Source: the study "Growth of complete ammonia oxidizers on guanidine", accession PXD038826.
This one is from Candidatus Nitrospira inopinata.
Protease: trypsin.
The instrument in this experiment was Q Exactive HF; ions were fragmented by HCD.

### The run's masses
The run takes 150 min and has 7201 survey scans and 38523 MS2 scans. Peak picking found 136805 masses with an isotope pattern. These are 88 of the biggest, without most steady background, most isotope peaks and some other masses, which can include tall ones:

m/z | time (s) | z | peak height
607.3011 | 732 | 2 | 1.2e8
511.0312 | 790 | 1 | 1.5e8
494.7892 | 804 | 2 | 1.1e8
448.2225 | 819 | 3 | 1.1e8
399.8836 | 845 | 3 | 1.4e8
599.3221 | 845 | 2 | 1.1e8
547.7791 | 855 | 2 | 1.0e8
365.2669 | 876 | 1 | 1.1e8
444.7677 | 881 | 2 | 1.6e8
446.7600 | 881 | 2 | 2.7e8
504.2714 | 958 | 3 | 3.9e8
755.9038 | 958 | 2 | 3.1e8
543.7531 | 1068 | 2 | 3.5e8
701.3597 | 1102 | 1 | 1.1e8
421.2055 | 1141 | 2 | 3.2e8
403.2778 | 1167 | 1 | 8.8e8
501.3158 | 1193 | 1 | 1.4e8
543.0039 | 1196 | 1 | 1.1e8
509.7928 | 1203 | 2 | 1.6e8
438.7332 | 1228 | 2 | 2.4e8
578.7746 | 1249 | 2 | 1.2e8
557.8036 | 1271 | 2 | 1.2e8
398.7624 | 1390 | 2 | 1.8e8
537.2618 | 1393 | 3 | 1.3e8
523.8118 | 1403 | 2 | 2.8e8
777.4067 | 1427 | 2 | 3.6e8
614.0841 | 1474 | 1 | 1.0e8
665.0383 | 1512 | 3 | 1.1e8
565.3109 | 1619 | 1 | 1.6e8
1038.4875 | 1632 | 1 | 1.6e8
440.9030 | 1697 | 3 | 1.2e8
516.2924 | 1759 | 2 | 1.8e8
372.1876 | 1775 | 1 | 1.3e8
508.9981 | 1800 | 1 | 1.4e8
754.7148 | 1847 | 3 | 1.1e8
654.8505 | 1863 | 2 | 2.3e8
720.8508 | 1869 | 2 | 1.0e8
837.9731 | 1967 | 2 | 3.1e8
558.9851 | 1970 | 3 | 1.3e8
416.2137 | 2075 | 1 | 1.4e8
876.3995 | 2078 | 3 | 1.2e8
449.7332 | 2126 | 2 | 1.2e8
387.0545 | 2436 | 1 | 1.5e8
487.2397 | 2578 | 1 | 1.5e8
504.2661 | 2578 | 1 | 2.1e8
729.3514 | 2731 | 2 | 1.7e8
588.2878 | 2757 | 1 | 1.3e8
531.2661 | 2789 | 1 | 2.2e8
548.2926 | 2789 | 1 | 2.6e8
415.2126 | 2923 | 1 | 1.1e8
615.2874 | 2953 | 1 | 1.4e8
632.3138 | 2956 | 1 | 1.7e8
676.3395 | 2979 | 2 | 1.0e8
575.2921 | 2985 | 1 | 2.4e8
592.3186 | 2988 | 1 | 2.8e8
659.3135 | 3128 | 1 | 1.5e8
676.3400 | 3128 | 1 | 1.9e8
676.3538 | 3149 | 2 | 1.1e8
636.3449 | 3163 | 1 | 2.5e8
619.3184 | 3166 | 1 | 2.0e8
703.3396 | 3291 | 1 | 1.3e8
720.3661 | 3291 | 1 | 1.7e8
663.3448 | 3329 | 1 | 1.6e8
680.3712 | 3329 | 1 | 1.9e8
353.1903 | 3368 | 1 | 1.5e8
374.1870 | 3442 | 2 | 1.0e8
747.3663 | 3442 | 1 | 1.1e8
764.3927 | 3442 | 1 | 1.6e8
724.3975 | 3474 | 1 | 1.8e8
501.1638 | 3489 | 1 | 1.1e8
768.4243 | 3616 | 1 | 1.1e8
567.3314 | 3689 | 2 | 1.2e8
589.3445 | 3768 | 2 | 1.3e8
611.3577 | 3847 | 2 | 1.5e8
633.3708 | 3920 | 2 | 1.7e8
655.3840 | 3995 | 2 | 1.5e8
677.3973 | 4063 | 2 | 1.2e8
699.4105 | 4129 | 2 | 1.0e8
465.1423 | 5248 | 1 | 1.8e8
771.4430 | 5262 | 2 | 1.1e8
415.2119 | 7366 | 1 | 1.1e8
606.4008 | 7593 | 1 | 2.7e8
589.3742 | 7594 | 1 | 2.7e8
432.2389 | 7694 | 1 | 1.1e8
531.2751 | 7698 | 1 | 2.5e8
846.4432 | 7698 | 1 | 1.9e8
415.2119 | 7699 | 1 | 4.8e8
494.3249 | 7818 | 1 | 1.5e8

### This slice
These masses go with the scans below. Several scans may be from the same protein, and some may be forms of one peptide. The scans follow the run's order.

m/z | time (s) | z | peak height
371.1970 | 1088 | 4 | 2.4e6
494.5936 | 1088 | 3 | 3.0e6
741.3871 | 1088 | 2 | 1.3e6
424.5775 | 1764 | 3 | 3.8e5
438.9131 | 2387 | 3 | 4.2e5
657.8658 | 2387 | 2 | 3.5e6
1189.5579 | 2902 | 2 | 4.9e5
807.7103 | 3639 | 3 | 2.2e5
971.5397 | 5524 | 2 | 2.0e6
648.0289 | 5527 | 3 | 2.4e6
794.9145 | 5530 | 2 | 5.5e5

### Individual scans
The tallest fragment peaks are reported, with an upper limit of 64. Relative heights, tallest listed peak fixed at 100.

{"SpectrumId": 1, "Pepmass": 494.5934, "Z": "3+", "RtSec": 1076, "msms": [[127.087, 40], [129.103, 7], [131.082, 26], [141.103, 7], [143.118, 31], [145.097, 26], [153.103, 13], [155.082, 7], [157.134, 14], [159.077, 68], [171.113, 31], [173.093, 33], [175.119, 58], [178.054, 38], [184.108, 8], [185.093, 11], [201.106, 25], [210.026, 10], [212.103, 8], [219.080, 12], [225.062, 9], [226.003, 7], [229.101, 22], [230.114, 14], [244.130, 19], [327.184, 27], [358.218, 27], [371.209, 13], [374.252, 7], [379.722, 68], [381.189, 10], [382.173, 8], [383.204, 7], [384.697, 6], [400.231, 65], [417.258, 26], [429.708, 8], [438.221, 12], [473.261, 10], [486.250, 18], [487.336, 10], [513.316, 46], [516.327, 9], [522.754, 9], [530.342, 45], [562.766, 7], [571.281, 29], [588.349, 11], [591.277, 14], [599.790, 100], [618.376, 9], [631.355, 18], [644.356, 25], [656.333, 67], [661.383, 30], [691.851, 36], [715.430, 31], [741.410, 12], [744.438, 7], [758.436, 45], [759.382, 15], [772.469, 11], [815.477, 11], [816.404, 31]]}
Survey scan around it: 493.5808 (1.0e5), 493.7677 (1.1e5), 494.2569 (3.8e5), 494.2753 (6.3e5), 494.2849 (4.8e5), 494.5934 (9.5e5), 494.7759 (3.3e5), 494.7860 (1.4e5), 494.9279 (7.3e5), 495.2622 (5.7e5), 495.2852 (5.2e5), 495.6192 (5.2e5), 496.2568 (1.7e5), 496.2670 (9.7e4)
Call: VAIGPFEDGRQHR (confidence 99%)
Protein: Lipoprotein (NITINOP_0744, A0A0S4KMX2, Candidatus Nitrospira)
Ion assignments: {"y1 +R": 175.119, "y5^2": 327.184, "y6^2 +D": 384.697, "y8^2 +FE": 522.754, "y9^2 +P": 571.281, "y10^2 +G": 599.790, "y11^2 +I": 656.333, "y12^2 +A": 691.851, "b2 +VA": 171.113, "y9-NH3^2": 562.766, "y10-NH3^2": 591.277, "b2-H2O": 153.103, "a2": 143.118}

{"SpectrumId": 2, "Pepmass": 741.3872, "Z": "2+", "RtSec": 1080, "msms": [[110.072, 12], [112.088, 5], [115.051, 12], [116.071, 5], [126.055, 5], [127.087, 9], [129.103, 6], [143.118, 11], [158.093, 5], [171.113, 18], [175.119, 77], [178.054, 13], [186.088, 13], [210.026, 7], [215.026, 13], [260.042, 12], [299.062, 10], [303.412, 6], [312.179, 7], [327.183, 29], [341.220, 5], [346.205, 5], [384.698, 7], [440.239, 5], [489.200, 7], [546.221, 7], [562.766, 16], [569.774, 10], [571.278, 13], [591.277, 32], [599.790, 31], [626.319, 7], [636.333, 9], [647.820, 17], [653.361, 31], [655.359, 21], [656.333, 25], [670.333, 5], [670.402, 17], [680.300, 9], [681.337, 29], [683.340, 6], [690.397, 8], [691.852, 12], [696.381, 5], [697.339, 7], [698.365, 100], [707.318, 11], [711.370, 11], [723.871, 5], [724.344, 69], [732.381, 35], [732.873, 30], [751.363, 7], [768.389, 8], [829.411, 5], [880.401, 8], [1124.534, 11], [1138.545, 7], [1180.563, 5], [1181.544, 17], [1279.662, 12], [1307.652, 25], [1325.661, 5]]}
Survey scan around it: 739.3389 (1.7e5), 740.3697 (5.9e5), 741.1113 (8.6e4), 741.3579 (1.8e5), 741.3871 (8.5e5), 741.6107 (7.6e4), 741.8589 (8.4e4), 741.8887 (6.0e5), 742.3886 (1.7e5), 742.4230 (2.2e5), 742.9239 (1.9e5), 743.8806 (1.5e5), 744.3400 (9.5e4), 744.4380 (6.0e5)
The same neutral mass as scan 1, at another charge and at about the same time. Shared peaks include that scan's b2, y1, y6^2, y9^2, y10^2, y11^2 and y12^2.
Call: VAIGPFEDGRQHR (confidence 99%)
Protein: Lipoprotein (NITINOP_0744, A0A0S4KMX2, Candidatus Nitrospira)
Ion assignments: {"y1 +R": 175.119, "y2 +H": 312.179, "y3 +Q": 440.239, "y5 +GR": 653.361, "y6 +D": 768.389, "y6^2": 384.698, "y9^2 +PFE": 571.278, "y10^2 +G": 599.790, "y11^2 +I": 656.333, "y12^2 +A": 691.852, "b2 +VA": 171.113, "b4 +IG": 341.220, "b8": 829.411, "b12": 1307.652, "y1-NH3": 158.093, "y5-NH3": 636.333, "y6-NH3": 751.363, "y7-NH3": 880.401, "y9-NH3": 1124.534, "y9-NH3^2": 562.766, "y10-H2O": 1180.563, "y10-NH3": 1181.544, "y10-NH3^2": 591.277, "y11-NH3^2": 647.820, "y12-NH3^2": 683.340, "a2": 143.118, "a12": 1279.662, "precursor-H2O^2": 732.381, "precursor-NH3^2": 732.873, "internal-PFED": 489.200, "internal-PFEDG": 546.221, "immonium H": 110.072, "immonium R-NH3": 112.088}

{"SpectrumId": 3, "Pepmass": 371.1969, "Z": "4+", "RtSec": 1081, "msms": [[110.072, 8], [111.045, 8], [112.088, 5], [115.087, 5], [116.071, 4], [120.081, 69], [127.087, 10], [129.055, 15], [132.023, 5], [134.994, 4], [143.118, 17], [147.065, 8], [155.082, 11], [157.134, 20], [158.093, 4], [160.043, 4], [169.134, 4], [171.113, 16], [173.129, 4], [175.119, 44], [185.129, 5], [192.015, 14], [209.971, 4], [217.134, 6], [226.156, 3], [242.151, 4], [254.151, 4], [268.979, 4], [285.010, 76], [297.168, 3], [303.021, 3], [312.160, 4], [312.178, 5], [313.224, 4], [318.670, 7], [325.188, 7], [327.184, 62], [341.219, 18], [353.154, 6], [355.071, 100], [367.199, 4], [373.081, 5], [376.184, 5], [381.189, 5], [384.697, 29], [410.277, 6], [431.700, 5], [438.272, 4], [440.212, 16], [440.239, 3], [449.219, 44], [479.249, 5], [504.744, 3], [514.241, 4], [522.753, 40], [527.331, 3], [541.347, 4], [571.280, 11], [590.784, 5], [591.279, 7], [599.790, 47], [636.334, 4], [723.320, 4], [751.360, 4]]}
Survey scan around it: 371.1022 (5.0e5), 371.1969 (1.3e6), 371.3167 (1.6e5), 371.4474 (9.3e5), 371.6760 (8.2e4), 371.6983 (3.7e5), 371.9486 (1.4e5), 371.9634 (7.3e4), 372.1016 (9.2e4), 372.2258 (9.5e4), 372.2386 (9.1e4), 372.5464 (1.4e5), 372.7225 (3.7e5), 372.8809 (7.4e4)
Same neutral mass as scan 1, in a different charge state and at about the same time. Shared peaks include that scan's b2, y1, y5^2, y6^2, y8^2, y9^2 and y10^2.
Call: VAIGPFEDGRQHR (confidence 99%)
Protein: Lipoprotein (NITINOP_0744, A0A0S4KMX2, Candidatus Nitrospira)
Ion assignments: {"y1 +R": 175.119, "y2 +H": 312.178, "y3 +Q": 440.239, "y5^2 +GR": 327.184, "y6^2 +D": 384.697, "y7^2 +E": 449.219, "y8^2 +F": 522.753, "y9^2 +P": 571.280, "y9^3": 381.189, "y10^2 +G": 599.790, "b2 +VA": 171.113, "b4 +IG": 341.219, "b5 +P": 438.272, "y1-NH3": 158.093, "y5-NH3": 636.334, "y5-NH3^2": 318.670, "y6-NH3": 751.360, "y6-NH3^2": 376.184, "y7-H2O^2": 440.212, "y8-NH3^2": 514.241, "y10-H2O^2": 590.784, "y10-NH3^2": 591.279, "a2": 143.118, "a4": 313.224, "a5": 410.277, "internal-GP-CO": 127.087, "internal-GP": 155.082, "internal-AI-CO": 157.134, "internal-AI": 185.129, "internal-AIG": 242.151, "internal-GRQH": 479.249, "immonium H": 110.072, "immonium R-NH3": 112.088, "immonium F": 120.081}

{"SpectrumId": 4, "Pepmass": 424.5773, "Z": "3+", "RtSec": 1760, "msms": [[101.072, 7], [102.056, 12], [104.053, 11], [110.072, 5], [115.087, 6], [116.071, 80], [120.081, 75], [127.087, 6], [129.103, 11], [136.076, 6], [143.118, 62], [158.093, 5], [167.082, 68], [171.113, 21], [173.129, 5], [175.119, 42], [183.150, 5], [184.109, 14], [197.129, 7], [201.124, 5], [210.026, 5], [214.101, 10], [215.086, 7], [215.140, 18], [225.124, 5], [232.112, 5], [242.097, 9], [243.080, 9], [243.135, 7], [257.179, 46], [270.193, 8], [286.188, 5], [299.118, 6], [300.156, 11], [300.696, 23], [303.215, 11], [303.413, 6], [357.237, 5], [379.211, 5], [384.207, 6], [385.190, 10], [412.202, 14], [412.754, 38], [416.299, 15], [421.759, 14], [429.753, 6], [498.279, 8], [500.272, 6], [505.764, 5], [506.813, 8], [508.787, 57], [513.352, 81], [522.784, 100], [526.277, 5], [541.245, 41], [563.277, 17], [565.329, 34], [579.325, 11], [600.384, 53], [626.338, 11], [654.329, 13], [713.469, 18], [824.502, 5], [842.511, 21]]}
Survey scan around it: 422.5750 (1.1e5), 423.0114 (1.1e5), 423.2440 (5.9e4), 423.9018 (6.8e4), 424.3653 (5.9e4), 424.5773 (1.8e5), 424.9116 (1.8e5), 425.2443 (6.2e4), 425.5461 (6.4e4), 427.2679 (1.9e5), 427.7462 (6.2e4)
Call: QMGIELSPLKR (confidence 99%)
Protein: Uncharacterized oxidoreductase MexAM1_META1p0182 (NITINOP_0161, A0A0S4KL23, Candidatus Nitrospira)
Ion assignments: {"y1 +R": 175.119, "y2 +K": 303.215, "y3 +L": 416.299, "y4 +P": 513.352, "y4^2": 257.179, "y5 +S": 600.384, "y5^2": 300.696, "y6 +L": 713.469, "y6^2": 357.237, "y7 +E": 842.511, "y7^2": 421.759, "y9^2 +GI": 506.813, "y1-NH3": 158.093, "y2-NH3": 286.188, "y7-H2O": 824.502, "y7-H2O^2": 412.754, "b2-H2O": 242.097, "b2-NH3": 243.080, "b3-H2O": 299.118, "b4-H2O": 412.202, "b5-H2O": 541.245, "b6-H2O": 654.329, "a1": 101.072, "a2": 232.112, "internal-GI-CO": 143.118, "internal-GI": 171.113, "internal-LS-CO": 173.129, "internal-LS": 201.124, "internal-IE-CO": 215.140, "internal-IE-H2O": 225.124, "internal-IE": 243.135, "internal-GIE": 300.156, "immonium E": 102.056, "immonium M": 104.053}

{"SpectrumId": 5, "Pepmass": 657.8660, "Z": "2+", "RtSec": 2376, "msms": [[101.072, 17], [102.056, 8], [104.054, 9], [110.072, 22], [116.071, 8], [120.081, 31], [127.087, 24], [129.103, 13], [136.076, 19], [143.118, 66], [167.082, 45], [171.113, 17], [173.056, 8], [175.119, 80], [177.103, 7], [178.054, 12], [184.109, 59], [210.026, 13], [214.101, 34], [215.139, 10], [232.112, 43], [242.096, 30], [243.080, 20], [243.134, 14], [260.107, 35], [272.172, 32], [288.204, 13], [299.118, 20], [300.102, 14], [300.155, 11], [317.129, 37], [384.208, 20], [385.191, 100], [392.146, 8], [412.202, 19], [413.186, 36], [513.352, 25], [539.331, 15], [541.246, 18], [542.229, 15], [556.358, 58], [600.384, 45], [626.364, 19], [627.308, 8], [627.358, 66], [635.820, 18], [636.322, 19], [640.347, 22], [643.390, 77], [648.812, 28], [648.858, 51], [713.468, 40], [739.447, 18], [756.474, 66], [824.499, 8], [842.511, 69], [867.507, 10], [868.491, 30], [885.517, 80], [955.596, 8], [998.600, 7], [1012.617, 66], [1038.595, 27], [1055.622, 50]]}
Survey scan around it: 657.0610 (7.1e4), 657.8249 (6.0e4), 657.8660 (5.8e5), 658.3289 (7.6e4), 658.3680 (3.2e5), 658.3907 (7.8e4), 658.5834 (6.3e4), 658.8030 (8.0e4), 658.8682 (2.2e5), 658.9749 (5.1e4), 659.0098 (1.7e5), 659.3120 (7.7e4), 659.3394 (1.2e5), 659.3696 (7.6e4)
Relative to scan 4, the neutral mass is about 43.01 Da heavier. Recurring here: scan 4's y1. Moved by the same mass: scan 4's y4 to 556.358, y5 to 643.390, y6 to 756.474, y7 to 885.517.
Call: QMGIELSPLK(+43.01)R (confidence 85%); other (confidence 15%)
Protein: Uncharacterized oxidoreductase MexAM1_META1p0182 (NITINOP_0161, A0A0S4KL23, Candidatus Nitrospira)
Ion assignments: {"y1 +R": 175.119, "y4 +PLK(+43.01)": 556.358, "y5 +S": 643.390, "y6 +L": 756.474, "y7 +E": 885.517, "y8 +I": 998.600, "y9 +G": 1055.622, "b2 +QM": 260.107, "b3 +G": 317.129, "y4-NH3": 539.331, "y5-NH3": 626.364, "y6-NH3": 739.447, "y7-H2O": 867.507, "y7-NH3": 868.491, "y9-NH3": 1038.595, "b2-H2O": 242.096, "b2-NH3": 243.080, "b3-H2O": 299.118, "b3-NH3": 300.102, "b4-H2O": 412.202, "b4-NH3": 413.186, "b5-H2O": 541.246, "b5-NH3": 542.229, "a1": 101.072, "a2": 232.112, "precursor-H2O^2": 648.858, "internal-GI-CO": 143.118, "internal-GI": 171.113, "internal-IE-CO": 215.139, "internal-IE": 243.134, "internal-GIE": 300.155, "immonium E": 102.056, "immonium M": 104.054}

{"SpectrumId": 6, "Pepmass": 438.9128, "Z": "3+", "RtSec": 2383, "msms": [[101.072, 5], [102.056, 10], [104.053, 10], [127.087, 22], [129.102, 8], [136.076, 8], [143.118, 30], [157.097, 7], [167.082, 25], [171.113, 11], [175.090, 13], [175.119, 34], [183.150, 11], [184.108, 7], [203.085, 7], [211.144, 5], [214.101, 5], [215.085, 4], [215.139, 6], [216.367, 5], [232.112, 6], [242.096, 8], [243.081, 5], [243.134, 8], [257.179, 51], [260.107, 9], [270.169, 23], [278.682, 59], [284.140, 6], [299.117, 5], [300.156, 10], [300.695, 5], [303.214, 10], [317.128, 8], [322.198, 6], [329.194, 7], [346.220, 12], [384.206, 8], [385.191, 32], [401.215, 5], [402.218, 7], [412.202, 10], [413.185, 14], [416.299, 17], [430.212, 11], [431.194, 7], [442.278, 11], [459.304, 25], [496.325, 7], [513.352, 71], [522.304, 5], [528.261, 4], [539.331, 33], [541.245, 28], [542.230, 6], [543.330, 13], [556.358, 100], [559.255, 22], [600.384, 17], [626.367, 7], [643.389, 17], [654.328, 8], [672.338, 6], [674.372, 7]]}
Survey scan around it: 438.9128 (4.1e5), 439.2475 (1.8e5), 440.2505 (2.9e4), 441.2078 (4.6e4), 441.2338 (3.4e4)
Same neutral mass as scan 5, at another charge and at about the same time. Shared peaks include scan 5's b2, b3, y1, y4 and y5.
Call: QMGIELSPLK(+43.01)R (confidence 90%)
Protein: Uncharacterized oxidoreductase MexAM1_META1p0182 (NITINOP_0161, A0A0S4KL23, Candidatus Nitrospira)
Ion assignments: {"y1 +R": 175.119, "y2 +K(+43.01)": 346.220, "y3 +L": 459.304, "y4 +P": 556.358, "y4^2": 278.682, "y5 +S": 643.389, "y5^2": 322.198, "b2 +QM": 260.107, "b3 +G": 317.128, "b4 +I": 430.212, "b5 +E": 559.255, "b6 +L": 672.338, "y2-NH3": 329.194, "y3-NH3": 442.278, "y4-NH3": 539.331, "y4-NH3^2": 270.169, "y5-NH3": 626.367, "b2-H2O": 242.096, "b2-NH3": 243.081, "b3-H2O": 299.117, "b4-H2O": 412.202, "b4-NH3": 413.185, "b5-H2O": 541.245, "b5-NH3": 542.230, "b6-H2O": 654.328, "a1": 101.072, "a2": 232.112, "a4": 402.218, "internal-GI-CO": 143.118, "internal-GI": 171.113, "internal-PL-CO": 183.150, "internal-PL": 211.144, "internal-IE-CO": 215.139, "internal-IE": 243.134, "internal-GIE": 300.156, "internal-MGIE": 431.194, "immonium E": 102.056, "immonium M": 104.053}

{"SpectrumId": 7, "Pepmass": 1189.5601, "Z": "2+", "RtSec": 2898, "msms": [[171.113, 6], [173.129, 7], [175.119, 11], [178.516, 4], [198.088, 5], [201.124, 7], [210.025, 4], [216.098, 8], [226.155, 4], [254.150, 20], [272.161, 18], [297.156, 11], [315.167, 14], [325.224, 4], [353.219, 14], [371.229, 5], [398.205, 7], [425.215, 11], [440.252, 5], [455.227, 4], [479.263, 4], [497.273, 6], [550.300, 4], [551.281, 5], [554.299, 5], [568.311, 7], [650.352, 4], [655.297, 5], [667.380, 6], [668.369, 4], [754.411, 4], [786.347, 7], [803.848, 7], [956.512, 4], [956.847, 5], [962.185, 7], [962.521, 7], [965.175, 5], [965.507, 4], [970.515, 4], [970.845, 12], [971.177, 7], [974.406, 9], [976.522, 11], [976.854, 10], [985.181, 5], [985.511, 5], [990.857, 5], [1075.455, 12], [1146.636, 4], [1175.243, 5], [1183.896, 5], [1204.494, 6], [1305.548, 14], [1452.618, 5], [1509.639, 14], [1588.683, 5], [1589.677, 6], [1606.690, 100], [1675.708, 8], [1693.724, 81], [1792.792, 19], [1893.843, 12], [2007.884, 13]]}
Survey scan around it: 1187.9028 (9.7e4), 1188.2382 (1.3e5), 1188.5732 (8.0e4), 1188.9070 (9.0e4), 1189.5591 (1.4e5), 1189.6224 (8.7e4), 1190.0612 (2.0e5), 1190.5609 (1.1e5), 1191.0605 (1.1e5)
Call: GITVNTVSPGFTETGMMTESYR (confidence 99%)
Protein: Uncharacterized oxidoreductase MexAM1_META1p0182 (NITINOP_0161, A0A0S4KL23, Candidatus Nitrospira)
Ion assignments: {"y1 +R": 175.119, "y3 +SY": 425.215, "y6 +MTE": 786.347, "y8 +GM": 974.406, "y9 +T": 1075.455, "y10 +E": 1204.494, "y11 +T": 1305.548, "y12 +F": 1452.618, "y13 +G": 1509.639, "y14 +P": 1606.690, "y14^2": 803.848, "y15 +S": 1693.724, "y16 +V": 1792.792, "y17 +T": 1893.843, "y18 +N": 2007.884, "b2 +GI": 171.113, "b3 +T": 272.161, "b4 +V": 371.229, "y14-H2O": 1588.683, "y14-NH3": 1589.677, "y15-H2O": 1675.708, "b3-H2O": 254.150, "b4-H2O": 353.219, "b6-H2O": 568.311, "b7-H2O": 667.380, "b7-NH3": 668.369, "b8-H2O": 754.411, "internal-TV-CO": 173.129, "internal-NT-H2O": 198.088, "internal-TV": 201.124, "internal-NT": 216.098, "internal-TVN-H2O": 297.156, "internal-TVN": 315.167}

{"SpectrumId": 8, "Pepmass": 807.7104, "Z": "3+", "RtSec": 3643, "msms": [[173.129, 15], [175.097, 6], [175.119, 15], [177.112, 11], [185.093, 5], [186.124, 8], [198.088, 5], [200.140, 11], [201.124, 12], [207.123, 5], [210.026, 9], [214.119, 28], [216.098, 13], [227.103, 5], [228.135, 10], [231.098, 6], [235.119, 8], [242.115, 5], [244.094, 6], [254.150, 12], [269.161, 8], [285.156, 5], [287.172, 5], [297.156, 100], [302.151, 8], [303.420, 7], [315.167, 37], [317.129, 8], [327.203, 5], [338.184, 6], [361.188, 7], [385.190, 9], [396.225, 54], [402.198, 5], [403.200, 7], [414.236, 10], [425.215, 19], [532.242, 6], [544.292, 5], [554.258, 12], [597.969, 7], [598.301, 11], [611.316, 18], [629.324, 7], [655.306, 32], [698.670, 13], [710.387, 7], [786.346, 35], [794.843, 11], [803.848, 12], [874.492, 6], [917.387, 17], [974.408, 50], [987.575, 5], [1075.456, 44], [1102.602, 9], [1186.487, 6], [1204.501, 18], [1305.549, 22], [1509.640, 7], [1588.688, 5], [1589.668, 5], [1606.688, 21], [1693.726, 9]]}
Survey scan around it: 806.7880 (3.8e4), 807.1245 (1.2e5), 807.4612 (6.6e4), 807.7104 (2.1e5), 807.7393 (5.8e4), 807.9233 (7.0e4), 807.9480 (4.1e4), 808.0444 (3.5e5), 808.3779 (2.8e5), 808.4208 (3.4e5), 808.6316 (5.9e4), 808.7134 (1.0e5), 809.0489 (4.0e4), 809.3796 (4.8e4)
Against scan 7, the neutral mass is about 43.00 Da heavier. Recurring here: that scan's y8, y9, y10, y11, y13, y14, y14^2 and y15. Moved by the same mass: scan 7's b2 to 214.119, b3 to 315.167, b4 to 414.236.
Call: (+43.01)-GITVNTVSPGFTETGMMTESYR (confidence 90%)
Protein: Uncharacterized oxidoreductase MexAM1_META1p0182 (NITINOP_0161, A0A0S4KL23, Candidatus Nitrospira)
Ion assignments: {"y1 +R": 175.119, "y2 +Y": 338.184, "y3 +S": 425.215, "y4 +E": 554.258, "y5 +T": 655.306, "y6 +M": 786.346, "y7 +M": 917.387, "y8 +G": 974.408, "y9 +T": 1075.456, "y10 +E": 1204.501, "y11 +T": 1305.549, "y13 +GF": 1509.640, "y14 +P": 1606.688, "y14^2": 803.848, "y15 +S": 1693.726, "b2 +(+43.01)-GI": 214.119, "b3 +T": 315.167, "b4 +V": 414.236, "b6 +NT": 629.324, "y10-H2O": 1186.487, "y14-H2O": 1588.688, "y14-NH3": 1589.668, "y14-H2O^2": 794.843, "b3-H2O": 297.156, "b4-H2O": 396.225, "b6-H2O": 611.316, "b7-H2O": 710.387, "a2": 186.124, "a3": 287.172, "internal-TV-CO": 173.129, "internal-SP": 185.093, "internal-NT-H2O": 198.088, "internal-TV": 201.124, "internal-NT": 216.098, "internal-TE": 231.098, "internal-SPG": 242.115, "internal-PGF": 302.151, "internal-NTVS": 402.198, "internal-PGFT": 403.200, "internal-PGFTE": 532.242}

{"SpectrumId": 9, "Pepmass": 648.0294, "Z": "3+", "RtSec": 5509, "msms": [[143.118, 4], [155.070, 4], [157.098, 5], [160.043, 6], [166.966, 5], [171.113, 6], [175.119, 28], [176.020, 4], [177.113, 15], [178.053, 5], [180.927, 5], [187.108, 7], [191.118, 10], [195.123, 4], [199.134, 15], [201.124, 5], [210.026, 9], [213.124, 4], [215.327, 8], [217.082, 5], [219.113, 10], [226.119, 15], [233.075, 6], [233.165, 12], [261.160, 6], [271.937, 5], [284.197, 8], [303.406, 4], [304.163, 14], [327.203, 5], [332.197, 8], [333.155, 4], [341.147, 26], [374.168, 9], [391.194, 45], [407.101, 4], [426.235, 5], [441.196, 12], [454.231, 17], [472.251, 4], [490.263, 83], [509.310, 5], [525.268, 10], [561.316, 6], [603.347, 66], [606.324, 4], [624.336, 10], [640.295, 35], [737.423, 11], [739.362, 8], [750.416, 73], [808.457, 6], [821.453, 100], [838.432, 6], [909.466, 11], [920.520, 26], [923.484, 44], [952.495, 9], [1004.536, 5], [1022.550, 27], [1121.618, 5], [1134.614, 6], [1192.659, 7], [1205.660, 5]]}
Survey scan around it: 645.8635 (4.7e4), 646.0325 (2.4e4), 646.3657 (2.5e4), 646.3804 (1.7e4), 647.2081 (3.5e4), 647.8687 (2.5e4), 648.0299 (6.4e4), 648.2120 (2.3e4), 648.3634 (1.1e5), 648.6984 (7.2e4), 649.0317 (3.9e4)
Call: LGLPQDIADVVAFLVSER (confidence 99%)
Protein: Uncharacterized oxidoreductase MexAM1_META1p0182 (NITINOP_0161, A0A0S4KL23, Candidatus Nitrospira)
Ion assignments: {"y1 +R": 175.119, "y2 +E": 304.163, "y3 +S": 391.194, "y4 +V": 490.263, "y5 +L": 603.347, "y6 +F": 750.416, "y7 +A": 821.453, "y8 +V": 920.520, "y10 +DV": 1134.614, "y11 +A": 1205.660, "b2 +LG": 171.113, "b3 +L": 284.197, "b5 +PQ": 509.310, "b6 +D": 624.336, "b7 +I": 737.423, "b8 +A": 808.457, "b9 +D": 923.484, "b10 +V": 1022.550, "b11 +V": 1121.618, "b12 +A": 1192.659, "y3-NH3": 374.168, "y4-H2O": 472.251, "b6-H2O": 606.324, "b10-H2O": 1004.536, "a2": 143.118, "internal-VS": 187.108, "internal-AF-CO": 191.118, "internal-SE": 217.082, "internal-AF": 219.113, "internal-PQ": 226.119, "internal-FL-CO": 233.165, "internal-FL": 261.160, "internal-AFL": 332.197, "internal-PQD": 341.147, "internal-LPQD": 454.231, "internal-PQDIA": 525.268, "internal-PQDIAD": 640.295}

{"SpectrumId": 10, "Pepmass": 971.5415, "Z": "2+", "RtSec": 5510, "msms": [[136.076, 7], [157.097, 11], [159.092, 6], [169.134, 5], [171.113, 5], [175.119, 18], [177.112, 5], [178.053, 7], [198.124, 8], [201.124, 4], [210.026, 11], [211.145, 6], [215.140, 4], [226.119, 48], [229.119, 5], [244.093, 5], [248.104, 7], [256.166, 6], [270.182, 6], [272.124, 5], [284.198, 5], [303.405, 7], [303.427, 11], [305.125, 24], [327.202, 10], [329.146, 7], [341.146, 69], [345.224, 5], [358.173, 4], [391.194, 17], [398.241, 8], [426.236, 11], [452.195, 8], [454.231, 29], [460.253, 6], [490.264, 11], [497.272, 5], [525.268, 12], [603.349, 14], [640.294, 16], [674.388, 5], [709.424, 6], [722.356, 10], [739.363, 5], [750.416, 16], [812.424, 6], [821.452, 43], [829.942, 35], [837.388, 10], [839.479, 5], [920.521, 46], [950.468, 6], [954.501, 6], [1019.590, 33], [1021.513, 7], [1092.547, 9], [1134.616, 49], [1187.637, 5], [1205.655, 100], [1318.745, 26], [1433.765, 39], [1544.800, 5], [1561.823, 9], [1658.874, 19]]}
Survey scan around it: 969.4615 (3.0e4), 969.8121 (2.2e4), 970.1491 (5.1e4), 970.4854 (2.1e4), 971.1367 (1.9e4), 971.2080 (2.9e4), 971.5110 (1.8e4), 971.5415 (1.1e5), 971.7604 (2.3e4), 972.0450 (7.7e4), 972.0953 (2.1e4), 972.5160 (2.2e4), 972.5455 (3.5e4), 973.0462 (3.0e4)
Same neutral mass as scan 9, at another charge and at about the same time. Shared peaks include scan 9's y3, y4, y5, y6, y7, y8, y10 and y11.
Call: LGLPQDIADVVAFLVSER (confidence 99%)
Protein: Uncharacterized oxidoreductase MexAM1_META1p0182 (NITINOP_0161, A0A0S4KL23, Candidatus Nitrospira)
Ion assignments: {"y1 +R": 175.119, "y3 +SE": 391.194, "y4 +V": 490.264, "y5 +L": 603.349, "y6 +F": 750.416, "y7 +A": 821.452, "y8 +V": 920.521, "y9 +V": 1019.590, "y10 +D": 1134.616, "y11 +A": 1205.655, "y12 +I": 1318.745, "y13 +D": 1433.765, "y14 +Q": 1561.823, "y15 +P": 1658.874, "y15^2": 829.942, "b2 +LG": 171.113, "b3 +L": 284.198, "y11-H2O": 1187.637, "y14-NH3": 1544.800, "internal-PQ-CO": 198.124, "internal-DI-CO": 201.124, "internal-LP": 211.145, "internal-PQ": 226.119, "internal-DI": 229.119, "internal-QD": 244.093, "internal-VVA": 270.182, "internal-PQD": 341.146, "internal-LPQD": 454.231, "internal-PQDIA": 525.268, "internal-PQDIAD": 640.294}

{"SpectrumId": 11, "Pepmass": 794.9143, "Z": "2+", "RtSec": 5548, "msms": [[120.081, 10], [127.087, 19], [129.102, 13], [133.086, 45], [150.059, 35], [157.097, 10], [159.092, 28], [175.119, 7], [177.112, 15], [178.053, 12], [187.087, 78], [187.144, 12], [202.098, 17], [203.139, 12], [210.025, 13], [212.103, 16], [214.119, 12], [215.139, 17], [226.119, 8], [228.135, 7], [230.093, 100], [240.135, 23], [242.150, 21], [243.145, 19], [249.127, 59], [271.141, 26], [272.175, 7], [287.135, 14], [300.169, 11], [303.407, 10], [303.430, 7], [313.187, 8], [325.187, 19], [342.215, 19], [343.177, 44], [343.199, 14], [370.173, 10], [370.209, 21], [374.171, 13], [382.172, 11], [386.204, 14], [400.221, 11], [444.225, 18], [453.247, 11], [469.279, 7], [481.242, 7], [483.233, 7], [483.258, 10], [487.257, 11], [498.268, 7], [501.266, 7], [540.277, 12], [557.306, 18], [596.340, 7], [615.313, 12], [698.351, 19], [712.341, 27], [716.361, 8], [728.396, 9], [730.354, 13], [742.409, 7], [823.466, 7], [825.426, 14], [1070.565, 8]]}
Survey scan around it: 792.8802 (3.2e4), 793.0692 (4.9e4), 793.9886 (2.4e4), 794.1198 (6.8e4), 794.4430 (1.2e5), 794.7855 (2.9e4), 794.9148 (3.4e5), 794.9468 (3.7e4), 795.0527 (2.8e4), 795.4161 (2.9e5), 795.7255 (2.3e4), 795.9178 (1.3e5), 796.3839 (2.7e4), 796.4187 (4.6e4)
Call: (+43.01)-WLTGQTIQVGGGVVM (confidence 90%)
Protein: Uncharacterized oxidoreductase MexAM1_META1p0182 (NITINOP_0161, A0A0S4KL23, Candidatus Nitrospira)
Ion assignments: {"y1 +M": 150.059, "y2 +V": 249.127, "b1 +(+43.01)-W": 230.093, "b2 +L": 343.177, "b3 +T": 444.225, "b6 +GQT": 730.354, "b9 +IQV": 1070.565, "b4-H2O": 483.233, "b6-H2O": 712.341, "b7-H2O": 825.426, "a1": 202.098, "internal-VGG": 214.119, "internal-VGGG": 271.141, "internal-TGQ": 287.135, "internal-GGVV": 313.187, "internal-QTI-H2O": 325.187, "internal-QTI": 343.199, "internal-LTGQ": 400.221, "immonium W": 159.092}

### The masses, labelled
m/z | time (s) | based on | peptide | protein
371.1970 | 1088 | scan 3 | VAIGPFEDGRQHR | Lipoprotein (A0A0S4KMX2)
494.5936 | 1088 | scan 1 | VAIGPFEDGRQHR | Lipoprotein (A0A0S4KMX2)
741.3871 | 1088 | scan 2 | VAIGPFEDGRQHR | Lipoprotein (A0A0S4KMX2)
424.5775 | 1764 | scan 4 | QMGIELSPLKR | Uncharacterized oxidoreductase MexAM1_META1p0182 (A0A0S4KL23)
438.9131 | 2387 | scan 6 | QMGIELSPLK(+43.01)R | Uncharacterized oxidoreductase MexAM1_META1p0182 (A0A0S4KL23)
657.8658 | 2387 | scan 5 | QMGIELSPLK(+43.01)R | Uncharacterized oxidoreductase MexAM1_META1p0182 (A0A0S4KL23)
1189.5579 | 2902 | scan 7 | GITVNTVSPGFTETGMMTESYR | Uncharacterized oxidoreductase MexAM1_META1p0182 (A0A0S4KL23)
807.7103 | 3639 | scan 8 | (+43.01)-GITVNTVSPGFTETGMMTESYR | Uncharacterized oxidoreductase MexAM1_META1p0182 (A0A0S4KL23)
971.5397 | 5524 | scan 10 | LGLPQDIADVVAFLVSER | Uncharacterized oxidoreductase MexAM1_META1p0182 (A0A0S4KL23)
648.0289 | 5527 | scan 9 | LGLPQDIADVVAFLVSER | Uncharacterized oxidoreductase MexAM1_META1p0182 (A0A0S4KL23)
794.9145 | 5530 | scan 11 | (+43.01)-WLTGQTIQVGGGVVM | Uncharacterized oxidoreductase MexAM1_META1p0182 (A0A0S4KL23)

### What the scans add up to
- Scans 4, 5, 6, 7, 8, 9, 10 and 11: 4 peptides of Uncharacterized oxidoreductase MexAM1_META1p0182 (NITINOP_0161, A0A0S4KL23, Candidatus Nitrospira). These scans cover residues 176-226 and 229-243 of its 243 residues.